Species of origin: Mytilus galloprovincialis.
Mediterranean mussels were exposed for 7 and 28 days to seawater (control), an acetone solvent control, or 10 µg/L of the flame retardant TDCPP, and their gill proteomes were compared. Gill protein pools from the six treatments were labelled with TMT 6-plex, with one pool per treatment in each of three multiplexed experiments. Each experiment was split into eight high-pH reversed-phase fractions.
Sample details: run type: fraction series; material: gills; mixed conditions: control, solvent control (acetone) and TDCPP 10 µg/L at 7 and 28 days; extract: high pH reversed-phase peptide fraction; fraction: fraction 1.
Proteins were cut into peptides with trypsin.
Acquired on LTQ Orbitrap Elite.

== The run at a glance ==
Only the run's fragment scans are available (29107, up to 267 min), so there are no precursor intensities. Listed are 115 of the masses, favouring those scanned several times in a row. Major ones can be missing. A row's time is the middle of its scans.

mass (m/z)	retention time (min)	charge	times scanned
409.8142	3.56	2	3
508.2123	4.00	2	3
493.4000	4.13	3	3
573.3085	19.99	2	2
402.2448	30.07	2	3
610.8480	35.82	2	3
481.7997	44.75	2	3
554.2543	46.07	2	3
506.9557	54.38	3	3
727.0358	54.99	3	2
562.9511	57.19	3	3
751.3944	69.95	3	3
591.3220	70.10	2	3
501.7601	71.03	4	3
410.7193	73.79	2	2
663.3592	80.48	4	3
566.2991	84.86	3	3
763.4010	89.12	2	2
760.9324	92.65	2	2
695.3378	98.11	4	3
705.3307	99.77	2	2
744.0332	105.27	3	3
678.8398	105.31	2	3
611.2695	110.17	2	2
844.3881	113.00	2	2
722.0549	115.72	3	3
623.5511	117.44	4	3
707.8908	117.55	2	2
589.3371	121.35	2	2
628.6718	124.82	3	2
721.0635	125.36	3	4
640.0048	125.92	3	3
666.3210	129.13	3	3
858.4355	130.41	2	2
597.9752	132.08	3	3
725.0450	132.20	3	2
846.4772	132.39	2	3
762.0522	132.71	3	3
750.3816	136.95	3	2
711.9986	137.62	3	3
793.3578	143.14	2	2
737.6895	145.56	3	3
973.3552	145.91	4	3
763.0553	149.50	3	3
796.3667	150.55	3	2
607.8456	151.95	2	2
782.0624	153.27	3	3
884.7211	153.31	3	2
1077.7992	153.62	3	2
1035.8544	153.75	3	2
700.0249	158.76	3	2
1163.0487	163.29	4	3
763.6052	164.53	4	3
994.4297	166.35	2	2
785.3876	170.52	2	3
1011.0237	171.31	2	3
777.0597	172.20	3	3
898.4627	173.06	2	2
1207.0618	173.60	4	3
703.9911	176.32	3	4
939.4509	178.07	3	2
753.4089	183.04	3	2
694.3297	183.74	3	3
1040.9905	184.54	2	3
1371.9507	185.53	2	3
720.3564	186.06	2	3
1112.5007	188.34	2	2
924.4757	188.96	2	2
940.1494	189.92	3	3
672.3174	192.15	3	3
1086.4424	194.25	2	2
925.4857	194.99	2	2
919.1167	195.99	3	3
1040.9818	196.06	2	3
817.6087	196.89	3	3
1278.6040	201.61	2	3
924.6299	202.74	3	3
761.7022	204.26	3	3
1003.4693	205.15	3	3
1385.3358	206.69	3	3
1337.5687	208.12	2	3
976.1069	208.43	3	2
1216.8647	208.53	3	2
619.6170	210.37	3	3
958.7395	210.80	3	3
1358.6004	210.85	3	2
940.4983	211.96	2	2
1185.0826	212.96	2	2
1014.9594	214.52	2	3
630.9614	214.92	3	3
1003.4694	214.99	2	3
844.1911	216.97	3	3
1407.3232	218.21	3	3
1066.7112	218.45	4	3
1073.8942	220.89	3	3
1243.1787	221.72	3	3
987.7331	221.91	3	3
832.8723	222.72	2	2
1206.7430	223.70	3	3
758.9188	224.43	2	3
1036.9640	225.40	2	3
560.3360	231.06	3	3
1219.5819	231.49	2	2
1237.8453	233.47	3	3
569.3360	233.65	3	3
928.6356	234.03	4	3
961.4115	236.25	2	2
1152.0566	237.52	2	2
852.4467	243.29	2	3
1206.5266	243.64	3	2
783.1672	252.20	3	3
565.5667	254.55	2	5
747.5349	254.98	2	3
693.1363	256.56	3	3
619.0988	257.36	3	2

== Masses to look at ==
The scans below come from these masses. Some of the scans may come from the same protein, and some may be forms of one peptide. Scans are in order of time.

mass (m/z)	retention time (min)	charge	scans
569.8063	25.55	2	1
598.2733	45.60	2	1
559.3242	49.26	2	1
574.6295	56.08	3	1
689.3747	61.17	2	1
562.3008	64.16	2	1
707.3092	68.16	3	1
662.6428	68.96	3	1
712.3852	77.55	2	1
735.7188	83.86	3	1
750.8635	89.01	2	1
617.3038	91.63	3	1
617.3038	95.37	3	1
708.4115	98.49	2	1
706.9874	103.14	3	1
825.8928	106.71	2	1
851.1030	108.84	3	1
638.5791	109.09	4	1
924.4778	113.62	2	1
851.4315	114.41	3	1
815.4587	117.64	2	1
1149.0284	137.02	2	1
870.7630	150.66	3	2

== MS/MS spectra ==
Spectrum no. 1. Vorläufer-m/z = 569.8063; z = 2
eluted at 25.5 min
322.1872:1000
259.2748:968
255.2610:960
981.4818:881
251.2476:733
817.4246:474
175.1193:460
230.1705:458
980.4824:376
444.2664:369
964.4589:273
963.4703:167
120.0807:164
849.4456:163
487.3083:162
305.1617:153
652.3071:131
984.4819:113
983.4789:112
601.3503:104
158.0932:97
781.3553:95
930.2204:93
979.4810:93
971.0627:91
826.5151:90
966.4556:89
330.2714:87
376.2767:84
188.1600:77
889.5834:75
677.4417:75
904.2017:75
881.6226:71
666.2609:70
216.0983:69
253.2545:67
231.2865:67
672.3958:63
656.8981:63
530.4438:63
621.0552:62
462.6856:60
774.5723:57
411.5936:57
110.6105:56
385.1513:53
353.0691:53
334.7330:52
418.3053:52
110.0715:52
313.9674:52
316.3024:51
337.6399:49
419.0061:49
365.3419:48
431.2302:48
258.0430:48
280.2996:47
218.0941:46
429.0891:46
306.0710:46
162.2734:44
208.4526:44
Call: K(+229.16)ENTDFR - 50%
Protein: Na(+)/H(+) exchange regulatory cofactor NHE-RF1 (MGAL_10B090183, A0A8B6EU84), if the peptide is right
Identified fragments:
* 120.0807 = immonium F
* 158.0932 = y(1)-NH3
* 175.1193 = y(1)
* 230.1705 = cleaved tag
* 305.1617 = y(2)-NH3
* 322.1872 = y(2)
* 330.2714 = a(1)
* 487.3083 = b(2)
* 601.3503 = b(3)
* 652.3071 = y(5)
* 781.3553 = y(6)
* 817.4246 = b(5)

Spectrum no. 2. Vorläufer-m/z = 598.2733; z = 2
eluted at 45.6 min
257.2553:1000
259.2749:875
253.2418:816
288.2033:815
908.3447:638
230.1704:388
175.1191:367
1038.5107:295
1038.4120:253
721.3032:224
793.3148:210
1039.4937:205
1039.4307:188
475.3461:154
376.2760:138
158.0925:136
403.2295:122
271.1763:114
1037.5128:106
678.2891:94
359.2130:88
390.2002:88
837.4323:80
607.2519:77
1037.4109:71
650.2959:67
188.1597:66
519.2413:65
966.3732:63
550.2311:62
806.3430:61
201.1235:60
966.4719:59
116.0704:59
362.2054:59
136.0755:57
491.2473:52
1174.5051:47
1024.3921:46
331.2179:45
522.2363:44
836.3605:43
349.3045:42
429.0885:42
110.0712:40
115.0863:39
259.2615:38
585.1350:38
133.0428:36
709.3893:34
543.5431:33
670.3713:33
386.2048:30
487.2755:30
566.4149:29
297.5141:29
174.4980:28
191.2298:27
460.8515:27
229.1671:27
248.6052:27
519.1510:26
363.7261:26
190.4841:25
Call: (+229.16)-C(+57.02)C(+57.02)GADDLR - 99%
Protein: Tetraspanin (MGAL_10B063026, A0A8B6DN29)
Identified fragments:
* 133.0428 = immonium C(cam)
* 158.0925 = y(1)-NH3
* 175.1191 = y(1)
* 230.1704 = cleaved tag
* 271.1763 = y(2)-NH3
* 288.2033 = y(2)
* 362.2054 = a(1)
* 386.2048 = y(3)-NH3
* 390.2002 = b(1)
* 403.2295 = y(3)
* 522.2363 = a(2)
* 550.2311 = b(2)
* 607.2519 = b(3)
* 650.2959 = a(4)
* 678.2891 = b(4)
* 793.3148 = b(5)
* 806.3430 = y(7)
* 908.3447 = b(6)

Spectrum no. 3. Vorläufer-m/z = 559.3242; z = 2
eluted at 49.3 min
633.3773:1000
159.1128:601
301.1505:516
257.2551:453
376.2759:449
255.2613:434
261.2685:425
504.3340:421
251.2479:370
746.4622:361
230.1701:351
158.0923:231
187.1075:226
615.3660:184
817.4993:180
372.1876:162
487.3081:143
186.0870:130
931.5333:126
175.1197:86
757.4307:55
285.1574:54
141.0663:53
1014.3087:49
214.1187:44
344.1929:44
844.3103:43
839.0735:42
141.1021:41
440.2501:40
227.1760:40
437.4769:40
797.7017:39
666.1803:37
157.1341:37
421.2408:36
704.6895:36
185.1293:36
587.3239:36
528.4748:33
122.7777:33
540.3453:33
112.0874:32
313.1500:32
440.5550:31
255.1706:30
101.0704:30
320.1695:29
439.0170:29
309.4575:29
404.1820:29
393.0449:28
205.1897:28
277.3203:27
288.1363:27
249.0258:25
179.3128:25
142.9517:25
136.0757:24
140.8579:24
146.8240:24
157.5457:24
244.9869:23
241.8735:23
Call: SVNAIEQK(+229.16) - 99%
Protein: Vinculin (MGAL_10B058989, A0A8B6BJ49)
Identified fragments:
* 101.0704 = immonium Q
* 157.1341 = int. AI-CO
* 158.0923 = int. NA-CO
* 159.1128 = a(2)
* 185.1293 = int. AI
* 186.0870 = int. NA
* 187.1075 = b(2)
* 214.1187 = int. VN
* 230.1701 = cleaved tag
* 285.1574 = int. VNA
* 301.1505 = b(3)
* 344.1929 = a(4)
* 372.1876 = b(4)
* 376.2759 = y(1)
* 487.3081 = y(2)-NH3
* 504.3340 = y(2)
* 615.3660 = y(3)-H2O
* 633.3773 = y(3)
* 746.4622 = y(4)
* 817.4993 = y(5)
* 931.5333 = y(6)

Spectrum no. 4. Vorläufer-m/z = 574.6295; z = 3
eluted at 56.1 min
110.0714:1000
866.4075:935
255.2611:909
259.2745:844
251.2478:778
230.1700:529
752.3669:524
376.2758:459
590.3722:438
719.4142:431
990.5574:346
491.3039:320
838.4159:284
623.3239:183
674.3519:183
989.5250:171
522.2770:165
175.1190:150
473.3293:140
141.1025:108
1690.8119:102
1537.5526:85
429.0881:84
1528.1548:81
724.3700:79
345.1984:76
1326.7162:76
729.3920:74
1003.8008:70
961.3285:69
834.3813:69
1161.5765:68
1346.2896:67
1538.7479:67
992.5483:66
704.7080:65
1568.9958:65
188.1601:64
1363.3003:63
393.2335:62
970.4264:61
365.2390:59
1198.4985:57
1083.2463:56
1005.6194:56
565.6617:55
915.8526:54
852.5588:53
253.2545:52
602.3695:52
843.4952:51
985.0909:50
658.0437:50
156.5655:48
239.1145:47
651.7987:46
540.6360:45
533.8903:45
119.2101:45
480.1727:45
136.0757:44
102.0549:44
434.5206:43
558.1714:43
Call: (+229.16)-YETENHEVDK(+229.16) - 99%
Protein: VWFA domain-containing protein (MGAL_10B020581, A0A8B6E074)
Identified fragments:
* 102.0549 = immonium E
* 110.0714 = immonium H
* 136.0757 = immonium Y
* 230.1700 = cleaved tag
* 365.2390 = a(1)
* 376.2758 = y(1)
* 393.2335 = b(1)
* 491.3039 = y(2)
* 522.2770 = b(2)
* 590.3722 = y(3)
* 623.3239 = b(3)
* 719.4142 = y(4)
* 724.3700 = a(4)
* 752.3669 = b(4)
* 838.4159 = a(5)
* 866.4075 = b(5)

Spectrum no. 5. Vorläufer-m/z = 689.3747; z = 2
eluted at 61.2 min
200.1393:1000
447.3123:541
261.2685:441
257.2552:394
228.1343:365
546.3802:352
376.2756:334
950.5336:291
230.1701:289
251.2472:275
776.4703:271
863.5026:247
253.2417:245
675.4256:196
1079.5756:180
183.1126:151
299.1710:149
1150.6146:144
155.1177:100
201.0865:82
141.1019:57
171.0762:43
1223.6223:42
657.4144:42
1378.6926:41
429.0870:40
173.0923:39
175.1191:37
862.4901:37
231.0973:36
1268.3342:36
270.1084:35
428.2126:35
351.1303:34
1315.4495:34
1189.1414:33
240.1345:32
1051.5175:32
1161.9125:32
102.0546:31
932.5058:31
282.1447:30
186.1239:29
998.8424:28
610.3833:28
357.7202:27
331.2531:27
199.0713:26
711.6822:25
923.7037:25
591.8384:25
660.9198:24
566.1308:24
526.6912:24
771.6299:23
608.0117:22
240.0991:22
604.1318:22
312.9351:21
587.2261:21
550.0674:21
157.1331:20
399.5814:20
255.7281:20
Call: NIAESSTEVAK(+229.16) - 99%
Protein: Vinculin (MGAL_10B058989, A0A8B6BJ49)
Identified fragments:
* 102.0546 = immonium E
* 173.0923 = int. AE-CO
* 200.1393 = a(2)
* 201.0865 = int. AE
* 228.1343 = b(2)
* 230.1701 = cleaved tag
* 231.0973 = int. TE
* 282.1447 = b(3)-NH3
* 299.1710 = b(3)
* 376.2756 = y(1)
* 428.2126 = b(4)
* 447.3123 = y(2)
* 546.3802 = y(3)
* 657.4144 = y(4)-H2O
* 675.4256 = y(4)
* 776.4703 = y(5)
* 863.5026 = y(6)
* 950.5336 = y(7)
* 1079.5756 = y(8)
* 1150.6146 = y(9)

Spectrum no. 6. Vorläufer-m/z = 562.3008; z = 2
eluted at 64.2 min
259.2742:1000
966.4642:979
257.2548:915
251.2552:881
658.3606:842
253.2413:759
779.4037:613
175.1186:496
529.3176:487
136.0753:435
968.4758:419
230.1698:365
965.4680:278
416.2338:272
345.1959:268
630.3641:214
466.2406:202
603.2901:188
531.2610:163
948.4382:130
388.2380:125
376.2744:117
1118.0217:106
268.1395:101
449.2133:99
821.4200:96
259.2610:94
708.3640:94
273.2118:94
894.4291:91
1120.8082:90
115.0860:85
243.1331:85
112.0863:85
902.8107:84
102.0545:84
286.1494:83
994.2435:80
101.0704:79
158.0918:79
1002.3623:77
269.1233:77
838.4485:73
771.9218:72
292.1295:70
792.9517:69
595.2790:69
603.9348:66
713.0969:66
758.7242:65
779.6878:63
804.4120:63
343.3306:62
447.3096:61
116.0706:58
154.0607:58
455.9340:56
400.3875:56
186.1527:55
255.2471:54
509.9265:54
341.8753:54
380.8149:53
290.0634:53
Call: (+229.16)-DALEYQR - 99%
Protein: SWI/SNF complex subunit SMARCC2 (MGAL_10B092362B, A0A8B6HBF3)
Identified fragments:
* 101.0704 = immonium Q
* 102.0545 = immonium E
* 112.0863 = immonium R-NH3
* 136.0753 = immonium Y
* 158.0918 = y(1)-NH3
* 175.1186 = y(1)
* 230.1698 = cleaved tag
* 286.1494 = y(2)-NH3
* 345.1959 = b(1)
* 388.2380 = a(2)
* 416.2338 = b(2)
* 449.2133 = y(3)-NH3
* 466.2406 = y(3)
* 529.3176 = b(3)
* 595.2790 = y(4)
* 630.3641 = a(4)
* 658.3606 = b(4)
* 708.3640 = y(5)
* 779.4037 = y(6)
* 821.4200 = b(5)

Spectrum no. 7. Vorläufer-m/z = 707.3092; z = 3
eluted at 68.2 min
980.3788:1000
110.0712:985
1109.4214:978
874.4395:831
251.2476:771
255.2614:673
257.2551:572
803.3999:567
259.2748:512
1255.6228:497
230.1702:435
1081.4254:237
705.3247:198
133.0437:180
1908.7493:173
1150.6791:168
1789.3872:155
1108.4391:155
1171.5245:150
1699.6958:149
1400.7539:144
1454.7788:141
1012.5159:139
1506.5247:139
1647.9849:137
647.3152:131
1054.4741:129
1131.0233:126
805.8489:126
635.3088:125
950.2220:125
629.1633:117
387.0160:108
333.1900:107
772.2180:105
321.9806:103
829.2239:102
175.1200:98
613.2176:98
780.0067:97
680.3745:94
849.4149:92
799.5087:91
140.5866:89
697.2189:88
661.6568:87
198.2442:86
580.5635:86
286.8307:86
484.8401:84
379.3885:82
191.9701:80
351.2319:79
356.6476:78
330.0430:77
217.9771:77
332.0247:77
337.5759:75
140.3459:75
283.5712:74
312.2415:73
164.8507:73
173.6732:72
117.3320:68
Call: (+229.16)-WC(+57.02)EC(+57.02)DEHAGVQGEASR - 99%
Protein: Uncharacterized protein (MGAL_10B042802, A0A8B6EK29)
Identified fragments:
* 110.0712 = immonium H
* 133.0437 = immonium C(cam)
* 175.1200 = y(1)
* 230.1702 = cleaved tag
* 333.1900 = y(3)
* 647.3152 = y(6)
* 705.3247 = b(3)
* 803.3999 = y(8)
* 874.4395 = y(9)
* 980.3788 = b(5)
* 1081.4254 = a(6)
* 1109.4214 = b(6)

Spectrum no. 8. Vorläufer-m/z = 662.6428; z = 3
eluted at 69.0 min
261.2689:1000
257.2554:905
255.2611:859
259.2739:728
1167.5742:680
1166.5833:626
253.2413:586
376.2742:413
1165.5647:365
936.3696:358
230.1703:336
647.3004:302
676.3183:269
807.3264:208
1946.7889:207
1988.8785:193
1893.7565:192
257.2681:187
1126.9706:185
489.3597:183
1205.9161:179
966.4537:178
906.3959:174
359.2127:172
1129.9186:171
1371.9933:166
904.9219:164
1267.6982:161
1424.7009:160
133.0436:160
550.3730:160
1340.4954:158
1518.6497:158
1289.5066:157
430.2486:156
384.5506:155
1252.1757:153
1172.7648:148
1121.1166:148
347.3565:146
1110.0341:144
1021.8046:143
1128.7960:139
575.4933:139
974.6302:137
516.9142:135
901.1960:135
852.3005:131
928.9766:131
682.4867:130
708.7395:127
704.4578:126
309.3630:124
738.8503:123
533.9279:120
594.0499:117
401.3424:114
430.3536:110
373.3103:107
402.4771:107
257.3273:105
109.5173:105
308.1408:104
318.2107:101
Call: (+229.16)-C(+57.02)EQC(+57.02)EC(+57.02)ADSQIK(+229.16) - 85%
Protein: Uncharacterized protein (MGAL_10B030373, A0A8B6DR16)
Identified fragments:
* 133.0436 = immonium C(cam)
* 230.1703 = cleaved tag
* 376.2742 = y(1)
* 489.3597 = y(2)
* 647.3004 = b(3)
* 704.4578 = y(4)
* 807.3264 = b(4)
* 936.3696 = b(5)

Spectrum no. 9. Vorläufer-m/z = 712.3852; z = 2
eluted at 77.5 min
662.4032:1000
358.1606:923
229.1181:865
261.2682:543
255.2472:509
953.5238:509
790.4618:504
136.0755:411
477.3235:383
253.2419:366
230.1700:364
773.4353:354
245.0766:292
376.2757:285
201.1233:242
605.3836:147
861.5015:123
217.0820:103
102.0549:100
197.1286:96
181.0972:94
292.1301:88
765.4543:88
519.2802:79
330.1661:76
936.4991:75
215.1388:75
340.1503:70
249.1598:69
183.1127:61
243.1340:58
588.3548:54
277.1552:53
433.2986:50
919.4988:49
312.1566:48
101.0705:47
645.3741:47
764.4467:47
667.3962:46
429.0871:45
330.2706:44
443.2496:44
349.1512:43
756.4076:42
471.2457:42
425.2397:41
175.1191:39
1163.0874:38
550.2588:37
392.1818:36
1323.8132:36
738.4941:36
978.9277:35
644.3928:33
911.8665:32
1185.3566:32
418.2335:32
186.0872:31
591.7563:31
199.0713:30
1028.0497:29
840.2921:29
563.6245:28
Call: LDEIYQGQTK(+229.16) - 99%
Protein: Large ribosomal subunit protein uL18 (MGAL_10B016514, A0A8B6GGN9)
Identified fragments:
* 101.0705 = immonium Q
* 102.0549 = immonium E
* 136.0755 = immonium Y
* 186.0872 = int. QG
* 201.1233 = a(2)
* 215.1388 = int. EI-CO
* 217.0820 = int. DE-CO
* 229.1181 = b(2)
* 230.1700 = cleaved tag
* 243.1340 = int. EI
* 245.0766 = int. DE
* 249.1598 = int. IY-CO
* 277.1552 = int. IY
* 292.1301 = int. YQ
* 330.1661 = a(3)
* 340.1503 = b(3)-H2O
* 349.1512 = int. YQG
* 358.1606 = b(3)
* 376.2757 = y(1)
* 443.2496 = a(4)
* 471.2457 = b(4)
* 477.3235 = y(2)
* 588.3548 = y(3)-NH3
* 605.3836 = y(3)
* 644.3928 = y(4)-H2O
* 645.3741 = y(4)-NH3
* 662.4032 = y(4)
* 773.4353 = y(5)-NH3
* 790.4618 = y(5)
* 936.4991 = y(6)-NH3
* 953.5238 = y(6)

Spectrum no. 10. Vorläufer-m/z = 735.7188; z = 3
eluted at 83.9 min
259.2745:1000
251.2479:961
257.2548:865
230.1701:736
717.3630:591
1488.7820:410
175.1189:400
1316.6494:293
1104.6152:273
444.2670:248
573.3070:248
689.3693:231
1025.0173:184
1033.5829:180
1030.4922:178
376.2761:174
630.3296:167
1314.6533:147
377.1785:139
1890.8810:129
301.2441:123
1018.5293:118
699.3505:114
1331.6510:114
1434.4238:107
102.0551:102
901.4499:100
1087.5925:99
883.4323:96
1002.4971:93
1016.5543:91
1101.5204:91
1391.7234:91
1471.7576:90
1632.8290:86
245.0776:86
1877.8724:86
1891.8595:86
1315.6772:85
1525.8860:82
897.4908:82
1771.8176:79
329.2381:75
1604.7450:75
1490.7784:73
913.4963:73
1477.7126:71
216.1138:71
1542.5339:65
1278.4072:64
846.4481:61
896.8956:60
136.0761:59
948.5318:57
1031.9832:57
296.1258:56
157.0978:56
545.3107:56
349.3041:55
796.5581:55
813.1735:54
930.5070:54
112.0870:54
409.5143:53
Call: (+229.16)-VDEGSPSEAAGLK(+229.16)ESDR - 99%
Protein: Na(+)/H(+) exchange regulatory cofactor NHE-RF1 (MGAL_10B090183, A0A8B6EU84)
Identified fragments:
* 102.0551 = immonium E
* 112.0870 = immonium R-NH3
* 175.1189 = y(1)
* 230.1701 = cleaved tag
* 301.2441 = a(1)
* 329.2381 = b(1)
* 377.1785 = y(3)
* 444.2670 = b(2)
* 545.3107 = a(3)
* 573.3070 = b(3)
* 630.3296 = b(4)
* 689.3693 = a(5)
* 699.3505 = b(5)-H2O
* 717.3630 = b(5)
* 846.4481 = y(5)-NH3
* 883.4323 = b(7)-H2O
* 901.4499 = b(7)
* 1002.4971 = a(8)
* 1016.5543 = y(7)-NH3
* 1030.4922 = b(8)
* 1033.5829 = y(7)
* 1087.5925 = y(8)-NH3
* 1101.5204 = b(9)
* 1104.6152 = y(8)
* 1391.7234 = y(11)
* 1471.7576 = y(12)-NH3
* 1488.7820 = y(12)
* 1632.8290 = y(14)

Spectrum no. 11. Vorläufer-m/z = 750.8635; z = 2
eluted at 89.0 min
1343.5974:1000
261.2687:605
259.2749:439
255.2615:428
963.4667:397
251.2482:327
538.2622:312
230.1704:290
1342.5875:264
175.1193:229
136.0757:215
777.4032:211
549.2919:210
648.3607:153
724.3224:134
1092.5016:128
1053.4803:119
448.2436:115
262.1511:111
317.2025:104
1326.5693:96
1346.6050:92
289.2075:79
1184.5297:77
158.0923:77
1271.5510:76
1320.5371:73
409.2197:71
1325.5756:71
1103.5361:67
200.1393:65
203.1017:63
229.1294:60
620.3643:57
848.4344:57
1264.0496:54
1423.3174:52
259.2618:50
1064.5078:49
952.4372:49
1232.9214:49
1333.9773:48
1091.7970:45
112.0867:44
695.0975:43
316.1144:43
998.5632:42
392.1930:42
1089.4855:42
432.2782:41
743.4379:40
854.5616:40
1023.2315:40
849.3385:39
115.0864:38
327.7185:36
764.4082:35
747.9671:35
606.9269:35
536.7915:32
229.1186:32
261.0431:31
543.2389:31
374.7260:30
Call: (+229.16)-SMTVEADEYAR - 99%
Protein: Blast:Frizzled-1 (MGAL_10B094527, A0A8B6DAZ0)
Identified fragments:
* 112.0867 = immonium R-NH3
* 136.0757 = immonium Y
* 158.0923 = y(1)-NH3
* 175.1193 = y(1)
* 229.1294 = y(2)-NH3
* 230.1704 = cleaved tag
* 289.2075 = a(1)
* 316.1144 = int. EAD
* 317.2025 = b(1)
* 392.1930 = y(3)-NH3
* 409.2197 = y(3)
* 448.2436 = b(2)
* 538.2622 = y(4)
* 549.2919 = b(3)
* 620.3643 = a(4)
* 648.3607 = b(4)
* 724.3224 = y(6)
* 777.4032 = b(5)
* 848.4344 = b(6)
* 952.4372 = y(8)
* 963.4667 = b(7)
* 1053.4803 = y(9)
* 1064.5078 = a(8)
* 1092.5016 = b(8)
* 1184.5297 = y(10)

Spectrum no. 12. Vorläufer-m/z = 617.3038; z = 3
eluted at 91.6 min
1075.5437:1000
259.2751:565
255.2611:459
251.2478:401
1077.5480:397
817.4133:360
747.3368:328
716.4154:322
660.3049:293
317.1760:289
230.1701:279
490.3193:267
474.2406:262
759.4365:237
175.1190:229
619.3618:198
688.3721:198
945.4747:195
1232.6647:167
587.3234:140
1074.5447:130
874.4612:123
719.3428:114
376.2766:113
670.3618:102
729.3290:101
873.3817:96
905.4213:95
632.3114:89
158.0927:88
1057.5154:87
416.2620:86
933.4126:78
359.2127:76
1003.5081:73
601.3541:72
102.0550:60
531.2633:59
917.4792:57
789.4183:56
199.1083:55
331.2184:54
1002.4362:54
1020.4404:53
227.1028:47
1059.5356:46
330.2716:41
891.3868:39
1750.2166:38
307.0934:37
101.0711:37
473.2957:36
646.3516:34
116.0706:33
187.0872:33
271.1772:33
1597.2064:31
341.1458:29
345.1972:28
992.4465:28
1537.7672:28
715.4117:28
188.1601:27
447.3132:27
Call: (+229.16)-EN(+0.98)GESWSNPENK(+229.16) - 99%
Protein: Uncharacterized protein (MGAL_10B030373, A0A8B6DR16)
Identified fragments:
* 102.0550 = immonium E
* 230.1701 = cleaved tag
* 331.2184 = a(1)
* 341.1458 = int. NPE
* 359.2127 = b(1)
* 376.2766 = y(1)
* 473.2957 = y(2)-NH3
* 474.2406 = b(2)
* 490.3193 = y(2)
* 531.2633 = b(3)
* 601.3541 = y(3)-H2O
* 619.3618 = y(3)
* 632.3114 = a(4)
* 660.3049 = b(4)
* 716.4154 = y(4)
* 719.3428 = a(5)
* 729.3290 = b(5)-H2O
* 747.3368 = b(5)
* 905.4213 = a(6)
* 933.4126 = b(6)
* 1002.4362 = b(7)-H2O
* 1020.4404 = b(7)

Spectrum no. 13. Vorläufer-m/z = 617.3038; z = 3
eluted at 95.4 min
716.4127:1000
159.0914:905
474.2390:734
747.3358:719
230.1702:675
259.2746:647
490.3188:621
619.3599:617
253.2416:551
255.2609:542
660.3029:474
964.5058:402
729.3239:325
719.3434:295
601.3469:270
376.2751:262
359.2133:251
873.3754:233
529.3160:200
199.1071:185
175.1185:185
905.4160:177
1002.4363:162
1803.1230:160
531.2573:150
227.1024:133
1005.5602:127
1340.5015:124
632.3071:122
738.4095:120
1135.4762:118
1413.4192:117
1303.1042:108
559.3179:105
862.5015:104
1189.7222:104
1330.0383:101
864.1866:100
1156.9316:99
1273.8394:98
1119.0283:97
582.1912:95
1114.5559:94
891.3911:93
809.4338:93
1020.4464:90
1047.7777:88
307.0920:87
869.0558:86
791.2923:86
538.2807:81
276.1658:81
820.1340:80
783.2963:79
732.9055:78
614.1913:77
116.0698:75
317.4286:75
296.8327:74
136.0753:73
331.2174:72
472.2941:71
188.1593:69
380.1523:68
Same precursor as scan 12, but 4 min later. Recurring here: scan 12's b(3), b(4), b(5), b(7), y(1), y(2), y(3) and y(4).
Call: (+229.16)-EN(+0.98)GESWSNPENK(+229.16) - 99%
Protein: Uncharacterized protein (MGAL_10B030373, A0A8B6DR16)
Identified fragments:
* 159.0914 = immonium W
* 199.1071 = int. PE-CO
* 227.1024 = int. PE
* 230.1702 = cleaved tag
* 331.2174 = a(1)
* 359.2133 = b(1)
* 376.2751 = y(1)
* 474.2390 = b(2)
* 490.3188 = y(2)
* 531.2573 = b(3)
* 601.3469 = y(3)-H2O
* 619.3599 = y(3)
* 632.3071 = a(4)
* 660.3029 = b(4)
* 716.4127 = y(4)
* 719.3434 = a(5)
* 729.3239 = b(5)-H2O
* 747.3358 = b(5)
* 1002.4363 = b(7)-H2O
* 1020.4464 = b(7)

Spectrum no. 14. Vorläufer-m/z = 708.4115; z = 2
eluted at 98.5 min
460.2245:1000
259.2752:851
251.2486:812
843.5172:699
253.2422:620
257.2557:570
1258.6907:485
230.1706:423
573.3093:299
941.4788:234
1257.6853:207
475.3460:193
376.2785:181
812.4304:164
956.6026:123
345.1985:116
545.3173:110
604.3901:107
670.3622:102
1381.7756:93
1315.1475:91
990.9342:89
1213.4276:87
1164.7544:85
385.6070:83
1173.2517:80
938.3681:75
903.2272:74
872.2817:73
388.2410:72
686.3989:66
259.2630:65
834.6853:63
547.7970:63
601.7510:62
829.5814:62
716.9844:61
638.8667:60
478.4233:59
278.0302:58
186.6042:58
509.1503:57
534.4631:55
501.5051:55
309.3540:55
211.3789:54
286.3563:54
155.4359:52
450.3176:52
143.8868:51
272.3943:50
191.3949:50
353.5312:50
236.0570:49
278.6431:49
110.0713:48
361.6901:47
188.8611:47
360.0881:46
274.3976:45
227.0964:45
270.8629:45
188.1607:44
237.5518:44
Call: (+229.16)-DDLPAAEVK(+229.16) - 99%
Protein: Fibrillin 1 (MGAL_10B012174, A0A8B6BVV5)
Identified fragments:
* 230.1706 = cleaved tag
* 345.1985 = b(1)
* 376.2785 = y(1)
* 460.2245 = b(2)
* 475.3460 = y(2)
* 545.3173 = a(3)
* 573.3093 = b(3)
* 604.3901 = y(3)
* 670.3622 = b(4)
* 812.4304 = b(6)
* 843.5172 = y(6)
* 941.4788 = b(7)
* 956.6026 = y(7)

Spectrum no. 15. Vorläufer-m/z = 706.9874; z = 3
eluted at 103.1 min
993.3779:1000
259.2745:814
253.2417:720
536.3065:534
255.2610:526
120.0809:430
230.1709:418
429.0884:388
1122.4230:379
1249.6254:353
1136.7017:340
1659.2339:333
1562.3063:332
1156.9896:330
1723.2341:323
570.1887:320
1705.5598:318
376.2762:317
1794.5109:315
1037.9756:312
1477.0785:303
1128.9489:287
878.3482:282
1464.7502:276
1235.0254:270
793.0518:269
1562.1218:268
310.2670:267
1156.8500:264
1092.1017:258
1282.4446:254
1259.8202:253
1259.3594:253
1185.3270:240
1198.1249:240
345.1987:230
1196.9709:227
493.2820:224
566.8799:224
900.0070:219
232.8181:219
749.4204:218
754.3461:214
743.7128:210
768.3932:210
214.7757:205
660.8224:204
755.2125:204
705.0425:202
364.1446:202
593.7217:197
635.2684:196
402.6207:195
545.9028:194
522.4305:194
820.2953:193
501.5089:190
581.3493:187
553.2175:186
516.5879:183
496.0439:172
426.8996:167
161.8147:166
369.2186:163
Call: (+229.16)-DC(+57.02)NDGSDETFNVC(+57.02)K(+229.16) - 99%
Protein: Uncharacterized protein (MGAL_10B089013, A0A8B6DC65)
Identified fragments:
* 120.0809 = immonium F
* 230.1709 = cleaved tag
* 345.1987 = b(1)
* 376.2762 = y(1)
* 536.3065 = y(2)
* 749.4204 = y(4)
* 878.3482 = b(6)
* 993.3779 = b(7)
* 1122.4230 = b(8)

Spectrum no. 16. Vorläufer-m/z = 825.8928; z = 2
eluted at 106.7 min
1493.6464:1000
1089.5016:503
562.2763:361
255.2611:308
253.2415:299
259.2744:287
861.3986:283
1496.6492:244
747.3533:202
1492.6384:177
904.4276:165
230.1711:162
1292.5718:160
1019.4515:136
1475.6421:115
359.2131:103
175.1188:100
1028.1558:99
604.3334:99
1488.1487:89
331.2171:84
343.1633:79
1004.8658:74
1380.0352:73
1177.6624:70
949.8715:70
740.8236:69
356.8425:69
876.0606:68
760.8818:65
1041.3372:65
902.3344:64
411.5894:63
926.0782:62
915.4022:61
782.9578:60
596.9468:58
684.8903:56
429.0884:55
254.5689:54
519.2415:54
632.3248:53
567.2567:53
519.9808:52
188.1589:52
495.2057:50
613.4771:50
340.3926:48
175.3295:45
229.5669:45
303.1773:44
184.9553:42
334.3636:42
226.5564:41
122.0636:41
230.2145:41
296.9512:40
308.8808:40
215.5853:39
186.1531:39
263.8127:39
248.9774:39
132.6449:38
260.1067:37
Call: (+229.16)-EC(+57.02)LDNIDVC(+57.02)AGR - 99%
Protein: VWFA domain-containing protein (MGAL_10B020581, A0A8B6E074)
Identified fragments:
* 175.1188 = y(1)
* 230.1711 = cleaved tag
* 303.1773 = y(3)
* 331.2171 = a(1)
* 343.1633 = int. LDN
* 359.2131 = b(1)
* 519.2415 = b(2)
* 562.2763 = y(5)
* 604.3334 = a(3)
* 632.3248 = b(3)
* 747.3533 = b(4)
* 861.3986 = b(5)
* 904.4276 = y(8)
* 1019.4515 = y(9)
* 1089.5016 = b(7)
* 1292.5718 = y(11)

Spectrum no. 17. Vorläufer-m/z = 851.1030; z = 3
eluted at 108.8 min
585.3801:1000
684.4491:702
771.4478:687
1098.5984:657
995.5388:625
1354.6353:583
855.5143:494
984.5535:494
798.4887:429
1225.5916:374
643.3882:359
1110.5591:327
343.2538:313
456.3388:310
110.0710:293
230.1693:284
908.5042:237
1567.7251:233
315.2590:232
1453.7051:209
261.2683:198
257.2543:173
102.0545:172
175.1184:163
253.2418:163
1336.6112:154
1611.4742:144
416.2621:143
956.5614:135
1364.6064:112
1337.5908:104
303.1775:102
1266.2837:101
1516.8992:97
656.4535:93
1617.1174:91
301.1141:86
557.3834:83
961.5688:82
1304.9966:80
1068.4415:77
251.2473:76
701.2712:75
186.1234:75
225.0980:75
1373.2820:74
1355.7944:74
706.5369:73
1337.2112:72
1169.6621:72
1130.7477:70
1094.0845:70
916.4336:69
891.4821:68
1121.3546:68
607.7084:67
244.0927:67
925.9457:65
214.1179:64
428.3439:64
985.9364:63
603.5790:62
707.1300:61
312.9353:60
Call: (+229.16)-IIEVNGENVEDDSHQQVIQR - 99%
Protein: Na(+)/H(+) exchange regulatory cofactor NHE-RF1 (MGAL_10B090183, A0A8B6EU84)
Identified fragments:
* 102.0545 = immonium E
* 110.0710 = immonium H
* 175.1184 = y(1)
* 186.1234 = int. VN-CO
* 214.1179 = int. VN
* 225.0980 = int. SH
* 230.1693 = cleaved tag
* 244.0927 = int. EN
* 301.1141 = int. NGE
* 303.1775 = y(2)
* 315.2590 = a(1)
* 343.2538 = b(1)
* 416.2621 = y(3)
* 428.3439 = a(2)
* 456.3388 = b(2)
* 557.3834 = a(3)
* 585.3801 = b(3)
* 643.3882 = y(5)
* 656.4535 = a(4)
* 684.4491 = b(4)
* 771.4478 = y(6)
* 798.4887 = b(5)
* 855.5143 = b(6)
* 891.4821 = y(7)-NH3
* 908.5042 = y(7)
* 956.5614 = a(7)
* 984.5535 = b(7)
* 995.5388 = y(8)
* 1098.5984 = b(8)
* 1110.5591 = y(9)
* 1225.5916 = y(10)
* 1336.6112 = y(11)-H2O
* 1354.6353 = y(11)
* 1453.7051 = y(12)

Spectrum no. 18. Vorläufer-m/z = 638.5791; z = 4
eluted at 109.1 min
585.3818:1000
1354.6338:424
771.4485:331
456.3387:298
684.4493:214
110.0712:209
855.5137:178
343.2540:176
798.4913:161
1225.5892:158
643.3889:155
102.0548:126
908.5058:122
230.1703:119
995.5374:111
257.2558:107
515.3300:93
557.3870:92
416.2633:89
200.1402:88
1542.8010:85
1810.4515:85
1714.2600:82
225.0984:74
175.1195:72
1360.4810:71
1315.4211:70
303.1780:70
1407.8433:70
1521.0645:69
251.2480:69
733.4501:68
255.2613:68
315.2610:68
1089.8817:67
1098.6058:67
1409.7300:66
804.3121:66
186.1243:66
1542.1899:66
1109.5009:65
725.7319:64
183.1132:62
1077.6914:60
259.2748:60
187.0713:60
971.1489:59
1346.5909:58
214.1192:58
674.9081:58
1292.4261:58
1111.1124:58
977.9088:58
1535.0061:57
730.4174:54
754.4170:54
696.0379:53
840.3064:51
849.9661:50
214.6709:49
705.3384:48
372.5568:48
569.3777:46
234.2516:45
Same neutral mass as scan 17, at another charge and at about the same time. The peaks in common include that scan's y(2), y(3), y(5), y(6), y(7), y(8), y(10) and y(11).
Call: (+229.16)-IIEVNGENVEDDSHQQVIQR - 99%
Protein: Na(+)/H(+) exchange regulatory cofactor NHE-RF1 (MGAL_10B090183, A0A8B6EU84)
Identified fragments:
* 102.0548 = immonium E
* 110.0712 = immonium H
* 175.1195 = y(1)
* 186.1243 = int. VN-CO
* 187.0713 = int. GE
* 214.1192 = int. VN
* 225.0984 = int. SH
* 230.1703 = cleaved tag
* 303.1780 = y(2)
* 315.2610 = a(1)
* 343.2540 = b(1)
* 416.2633 = y(3)
* 456.3387 = b(2)
* 515.3300 = y(4)
* 557.3870 = a(3)
* 585.3818 = b(3)
* 643.3889 = y(5)
* 684.4493 = b(4)
* 754.4170 = y(6)-NH3
* 771.4485 = y(6)
* 798.4913 = b(5)
* 855.5137 = b(6)
* 908.5058 = y(7)
* 995.5374 = y(8)
* 1098.6058 = b(8)
* 1225.5892 = y(10)
* 1354.6338 = y(11)

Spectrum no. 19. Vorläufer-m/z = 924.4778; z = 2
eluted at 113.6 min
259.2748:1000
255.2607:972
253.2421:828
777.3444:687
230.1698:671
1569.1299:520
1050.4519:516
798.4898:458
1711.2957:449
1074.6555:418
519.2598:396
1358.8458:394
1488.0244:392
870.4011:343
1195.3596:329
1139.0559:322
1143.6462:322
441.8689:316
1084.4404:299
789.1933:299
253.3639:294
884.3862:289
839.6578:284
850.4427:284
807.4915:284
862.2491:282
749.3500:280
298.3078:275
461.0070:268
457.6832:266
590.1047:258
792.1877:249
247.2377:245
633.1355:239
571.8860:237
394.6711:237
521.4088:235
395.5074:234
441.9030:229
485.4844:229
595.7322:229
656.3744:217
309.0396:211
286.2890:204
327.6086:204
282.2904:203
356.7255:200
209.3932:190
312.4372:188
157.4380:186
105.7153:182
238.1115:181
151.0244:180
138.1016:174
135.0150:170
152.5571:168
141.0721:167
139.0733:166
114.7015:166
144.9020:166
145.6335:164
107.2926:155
Call: (+229.16)-SSDEELC(+57.02)PPLDK(+229.16) - 90%
Protein: Uncharacterized protein (MGAL_10B030373, A0A8B6DR16)
Identified fragments:
* 230.1698 = cleaved tag
* 519.2598 = b(3)
* 749.3500 = a(5)
* 777.3444 = b(5)
* 798.4898 = y(5)
* 1050.4519 = b(7)

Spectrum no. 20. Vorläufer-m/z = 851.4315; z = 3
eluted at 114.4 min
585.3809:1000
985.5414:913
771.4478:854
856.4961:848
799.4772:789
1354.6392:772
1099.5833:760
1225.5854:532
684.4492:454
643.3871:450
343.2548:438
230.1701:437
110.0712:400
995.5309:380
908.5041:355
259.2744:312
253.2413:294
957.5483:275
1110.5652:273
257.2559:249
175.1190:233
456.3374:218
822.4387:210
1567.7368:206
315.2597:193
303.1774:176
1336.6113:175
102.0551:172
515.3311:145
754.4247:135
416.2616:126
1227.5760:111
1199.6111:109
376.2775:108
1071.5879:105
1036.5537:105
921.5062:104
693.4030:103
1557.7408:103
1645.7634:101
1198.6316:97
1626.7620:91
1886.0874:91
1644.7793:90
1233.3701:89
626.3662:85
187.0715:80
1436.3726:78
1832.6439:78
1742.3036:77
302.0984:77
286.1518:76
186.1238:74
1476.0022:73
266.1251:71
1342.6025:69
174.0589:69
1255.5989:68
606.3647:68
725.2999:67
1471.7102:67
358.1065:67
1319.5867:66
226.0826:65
Relative to scan 18, the neutral mass is about 0.99 Da heavier. Recurring here: that scan's y(3), y(4), y(5), y(6), y(7), y(8), y(10) and y(11). Moved by the same mass: scan 18's b(5) to 799.4772, b(6) to 856.4961, b(8) to 1099.5833.
Call: (+229.16)-IIEVN(+0.98)GENVEDDSHQQVIQR - 99%
Protein: Na(+)/H(+) exchange regulatory cofactor NHE-RF1 (MGAL_10B090183, A0A8B6EU84)
Identified fragments:
* 102.0551 = immonium E
* 110.0712 = immonium H
* 175.1190 = y(1)
* 187.0715 = int. GE
* 230.1701 = cleaved tag
* 266.1251 = int. HQ
* 286.1518 = y(2)-NH3
* 302.0984 = int. N(+0.98)GE
* 303.1774 = y(2)
* 315.2597 = a(1)
* 343.2548 = b(1)
* 416.2616 = y(3)
* 456.3374 = b(2)
* 515.3311 = y(4)
* 585.3809 = b(3)
* 626.3662 = y(5)-NH3
* 643.3871 = y(5)
* 684.4492 = b(4)
* 754.4247 = y(6)-NH3
* 771.4478 = y(6)
* 799.4772 = b(5)
* 856.4961 = b(6)
* 908.5041 = y(7)
* 957.5483 = a(7)
* 985.5414 = b(7)
* 995.5309 = y(8)
* 1071.5879 = a(8)
* 1099.5833 = b(8)
* 1110.5652 = y(9)
* 1225.5854 = y(10)
* 1336.6113 = y(11)-H2O
* 1354.6392 = y(11)
* 1557.7408 = b(12)
* 1567.7368 = y(13)
* 1626.7620 = b(13)-H2O
* 1644.7793 = b(13)

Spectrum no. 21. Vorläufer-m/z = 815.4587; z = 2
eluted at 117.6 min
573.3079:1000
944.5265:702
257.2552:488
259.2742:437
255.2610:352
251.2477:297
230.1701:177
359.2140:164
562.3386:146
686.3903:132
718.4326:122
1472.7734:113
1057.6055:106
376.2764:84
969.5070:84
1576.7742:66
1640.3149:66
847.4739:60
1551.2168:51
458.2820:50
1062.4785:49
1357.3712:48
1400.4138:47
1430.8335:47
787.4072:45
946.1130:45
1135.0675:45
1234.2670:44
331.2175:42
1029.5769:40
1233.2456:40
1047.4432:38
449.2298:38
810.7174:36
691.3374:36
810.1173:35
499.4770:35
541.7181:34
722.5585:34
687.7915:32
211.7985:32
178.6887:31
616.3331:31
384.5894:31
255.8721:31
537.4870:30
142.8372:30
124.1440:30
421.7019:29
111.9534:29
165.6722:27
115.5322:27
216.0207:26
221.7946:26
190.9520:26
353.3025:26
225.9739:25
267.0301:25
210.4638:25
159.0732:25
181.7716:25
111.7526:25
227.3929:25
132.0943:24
Call: (+229.16)-EVDIPEGVGEK(+229.16) - 99%
Protein: Protein DEK (MGAL_10B037649, A0A8B6DCF7)
Identified fragments:
* 230.1701 = cleaved tag
* 331.2175 = a(1)
* 359.2140 = b(1)
* 376.2764 = y(1)
* 458.2820 = b(2)
* 562.3386 = y(3)
* 573.3079 = b(3)
* 686.3903 = b(4)
* 718.4326 = y(5)
* 847.4739 = y(6)
* 944.5265 = y(7)
* 969.5070 = b(7)
* 1057.6055 = y(8)

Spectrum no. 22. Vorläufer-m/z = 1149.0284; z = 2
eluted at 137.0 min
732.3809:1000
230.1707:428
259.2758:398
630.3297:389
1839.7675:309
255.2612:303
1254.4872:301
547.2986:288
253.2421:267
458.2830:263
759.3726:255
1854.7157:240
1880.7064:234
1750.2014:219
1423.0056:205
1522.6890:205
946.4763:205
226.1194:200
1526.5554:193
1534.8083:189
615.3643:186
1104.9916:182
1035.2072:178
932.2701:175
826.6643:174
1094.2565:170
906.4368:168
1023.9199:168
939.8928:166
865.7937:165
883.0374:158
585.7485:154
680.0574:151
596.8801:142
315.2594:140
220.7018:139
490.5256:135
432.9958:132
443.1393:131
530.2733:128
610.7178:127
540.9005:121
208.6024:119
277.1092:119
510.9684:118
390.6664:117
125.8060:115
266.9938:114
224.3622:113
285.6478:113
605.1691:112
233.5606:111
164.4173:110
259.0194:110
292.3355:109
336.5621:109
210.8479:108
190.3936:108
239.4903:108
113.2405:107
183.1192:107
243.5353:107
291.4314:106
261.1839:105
Call: (+229.16)-IDGDEFSNEDVDGQPGAFR - 90%
Protein: Large ribosomal subunit protein uL18 (MGAL_10B016514, A0A8B6GGN9)
Identified fragments:
* 226.1194 = int. PGA
* 230.1707 = cleaved tag
* 315.2594 = a(1)
* 458.2830 = b(2)
* 530.2733 = y(5)-NH3
* 547.2986 = y(5)
* 630.3297 = b(4)
* 732.3809 = y(7)
* 759.3726 = b(5)
* 906.4368 = b(6)
* 946.4763 = y(9)
* 1839.7675 = y(17)

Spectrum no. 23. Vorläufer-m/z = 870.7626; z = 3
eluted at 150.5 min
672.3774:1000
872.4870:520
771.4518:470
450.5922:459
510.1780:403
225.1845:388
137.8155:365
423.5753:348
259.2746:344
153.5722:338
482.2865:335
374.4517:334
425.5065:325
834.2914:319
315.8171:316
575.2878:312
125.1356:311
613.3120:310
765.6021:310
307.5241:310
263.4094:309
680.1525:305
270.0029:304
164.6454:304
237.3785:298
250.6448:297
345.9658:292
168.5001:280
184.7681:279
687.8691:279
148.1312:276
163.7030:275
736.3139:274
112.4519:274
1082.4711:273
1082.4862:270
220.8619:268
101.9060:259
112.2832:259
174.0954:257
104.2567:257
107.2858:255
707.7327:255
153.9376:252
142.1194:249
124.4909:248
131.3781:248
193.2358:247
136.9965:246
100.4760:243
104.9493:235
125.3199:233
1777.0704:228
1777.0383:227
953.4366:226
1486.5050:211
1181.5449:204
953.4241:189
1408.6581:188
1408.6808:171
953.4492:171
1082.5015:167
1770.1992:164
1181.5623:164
Call: (+229.16)-DVIDVTNESNLVEQTEYQER - 90%
Protein: Ragulator complex protein LAMTOR1 (MGAL_10B053715, A0A8B6EZ48)
Identified fragments:
* 672.3774 = b(4)
* 771.4518 = b(5)
* 872.4870 = b(6)
* 953.4366 = y(7)
* 1082.4711 = y(8)
* 1181.5449 = y(9)
* 1408.6808 = y(11)

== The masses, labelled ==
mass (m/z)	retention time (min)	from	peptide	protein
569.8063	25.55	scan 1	K(+229.16)ENTDFR (uncertain)	Na(+)/H(+) exchange regulatory cofactor NHE-RF1 (A0A8B6EU84), if the peptide is right
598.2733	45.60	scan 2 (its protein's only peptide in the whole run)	(+229.16)-C(+57.02)C(+57.02)GADDLR	Tetraspanin (A0A8B6DN29) (rests on one peptide)
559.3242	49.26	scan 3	SVNAIEQK(+229.16)	Vinculin (A0A8B6BJ49)
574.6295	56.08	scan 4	(+229.16)-YETENHEVDK(+229.16)	VWFA domain-containing protein (A0A8B6E074)
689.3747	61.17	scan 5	NIAESSTEVAK(+229.16)	Vinculin (A0A8B6BJ49)
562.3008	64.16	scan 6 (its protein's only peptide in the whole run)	(+229.16)-DALEYQR	SWI/SNF complex subunit SMARCC2 (A0A8B6HBF3) (rests on one peptide)
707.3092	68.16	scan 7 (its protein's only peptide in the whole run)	(+229.16)-WC(+57.02)EC(+57.02)DEHAGVQGEASR	Uncharacterized protein (A0A8B6EK29) (rests on one peptide)
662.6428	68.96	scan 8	(+229.16)-C(+57.02)EQC(+57.02)EC(+57.02)ADSQIK(+229.16)	Uncharacterized protein (A0A8B6DR16)
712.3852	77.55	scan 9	LDEIYQGQTK(+229.16)	Large ribosomal subunit protein uL18 (A0A8B6GGN9)
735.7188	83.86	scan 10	(+229.16)-VDEGSPSEAAGLK(+229.16)ESDR	Na(+)/H(+) exchange regulatory cofactor NHE-RF1 (A0A8B6EU84)
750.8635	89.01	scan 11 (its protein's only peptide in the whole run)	(+229.16)-SMTVEADEYAR	Blast:Frizzled-1 (A0A8B6DAZ0) (rests on one peptide)
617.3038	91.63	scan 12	(+229.16)-EN(+0.98)GESWSNPENK(+229.16)	Uncharacterized protein (A0A8B6DR16)
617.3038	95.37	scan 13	(+229.16)-EN(+0.98)GESWSNPENK(+229.16)	Uncharacterized protein (A0A8B6DR16)
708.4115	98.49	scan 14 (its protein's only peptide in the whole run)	(+229.16)-DDLPAAEVK(+229.16)	Fibrillin 1 (A0A8B6BVV5) (rests on one peptide)
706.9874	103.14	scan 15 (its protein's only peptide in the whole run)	(+229.16)-DC(+57.02)NDGSDETFNVC(+57.02)K(+229.16)	Uncharacterized protein (A0A8B6DC65) (rests on one peptide)
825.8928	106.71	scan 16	(+229.16)-EC(+57.02)LDNIDVC(+57.02)AGR	VWFA domain-containing protein (A0A8B6E074)
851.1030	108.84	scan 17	(+229.16)-IIEVNGENVEDDSHQQVIQR	Na(+)/H(+) exchange regulatory cofactor NHE-RF1 (A0A8B6EU84)
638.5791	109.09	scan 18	(+229.16)-IIEVNGENVEDDSHQQVIQR	Na(+)/H(+) exchange regulatory cofactor NHE-RF1 (A0A8B6EU84)
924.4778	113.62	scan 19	(+229.16)-SSDEELC(+57.02)PPLDK(+229.16)	Uncharacterized protein (A0A8B6DR16)
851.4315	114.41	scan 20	(+229.16)-IIEVN(+0.98)GENVEDDSHQQVIQR	Na(+)/H(+) exchange regulatory cofactor NHE-RF1 (A0A8B6EU84)
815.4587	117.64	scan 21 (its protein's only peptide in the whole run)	(+229.16)-EVDIPEGVGEK(+229.16)	Protein DEK (A0A8B6DCF7) (rests on one peptide)
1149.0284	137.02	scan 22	(+229.16)-IDGDEFSNEDVDGQPGAFR	Large ribosomal subunit protein uL18 (A0A8B6GGN9)
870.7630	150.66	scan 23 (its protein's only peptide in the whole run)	(+229.16)-DVIDVTNESNLVEQTEYQER	Ragulator complex protein LAMTOR1 (A0A8B6EZ48) (rests on one peptide)

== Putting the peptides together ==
- Scans 3 and 5: 2 peptides of Vinculin (MGAL_10B058989, A0A8B6BJ49). These scans cover residues 267-274 and 845-855 of its 972 residues.
- Scans 4 and 16: 2 peptides of VWFA domain-containing protein (MGAL_10B020581, A0A8B6E074). These scans cover residues 415-426 and 678-687 of its 1053 residues.
- Scans 8, 12, 13 and 19: 3 peptides of Uncharacterized protein (MGAL_10B030373, A0A8B6DR16). These scans cover residues 1749-1760 and 1888-1911 of its 2058 residues.
- Scans 9 and 22: 2 peptides of Large ribosomal subunit protein uL18 (MGAL_10B016514, A0A8B6GGN9). These scans cover residues 115-143 of its 293 residues.
- Scans 10, 17, 18 and 20: 2 peptides of Na(+)/H(+) exchange regulatory cofactor NHE-RF1 (MGAL_10B090183, A0A8B6EU84). These scans cover residues 42-58 and 383-402 of its 531 residues. Scan 1 may belong here too.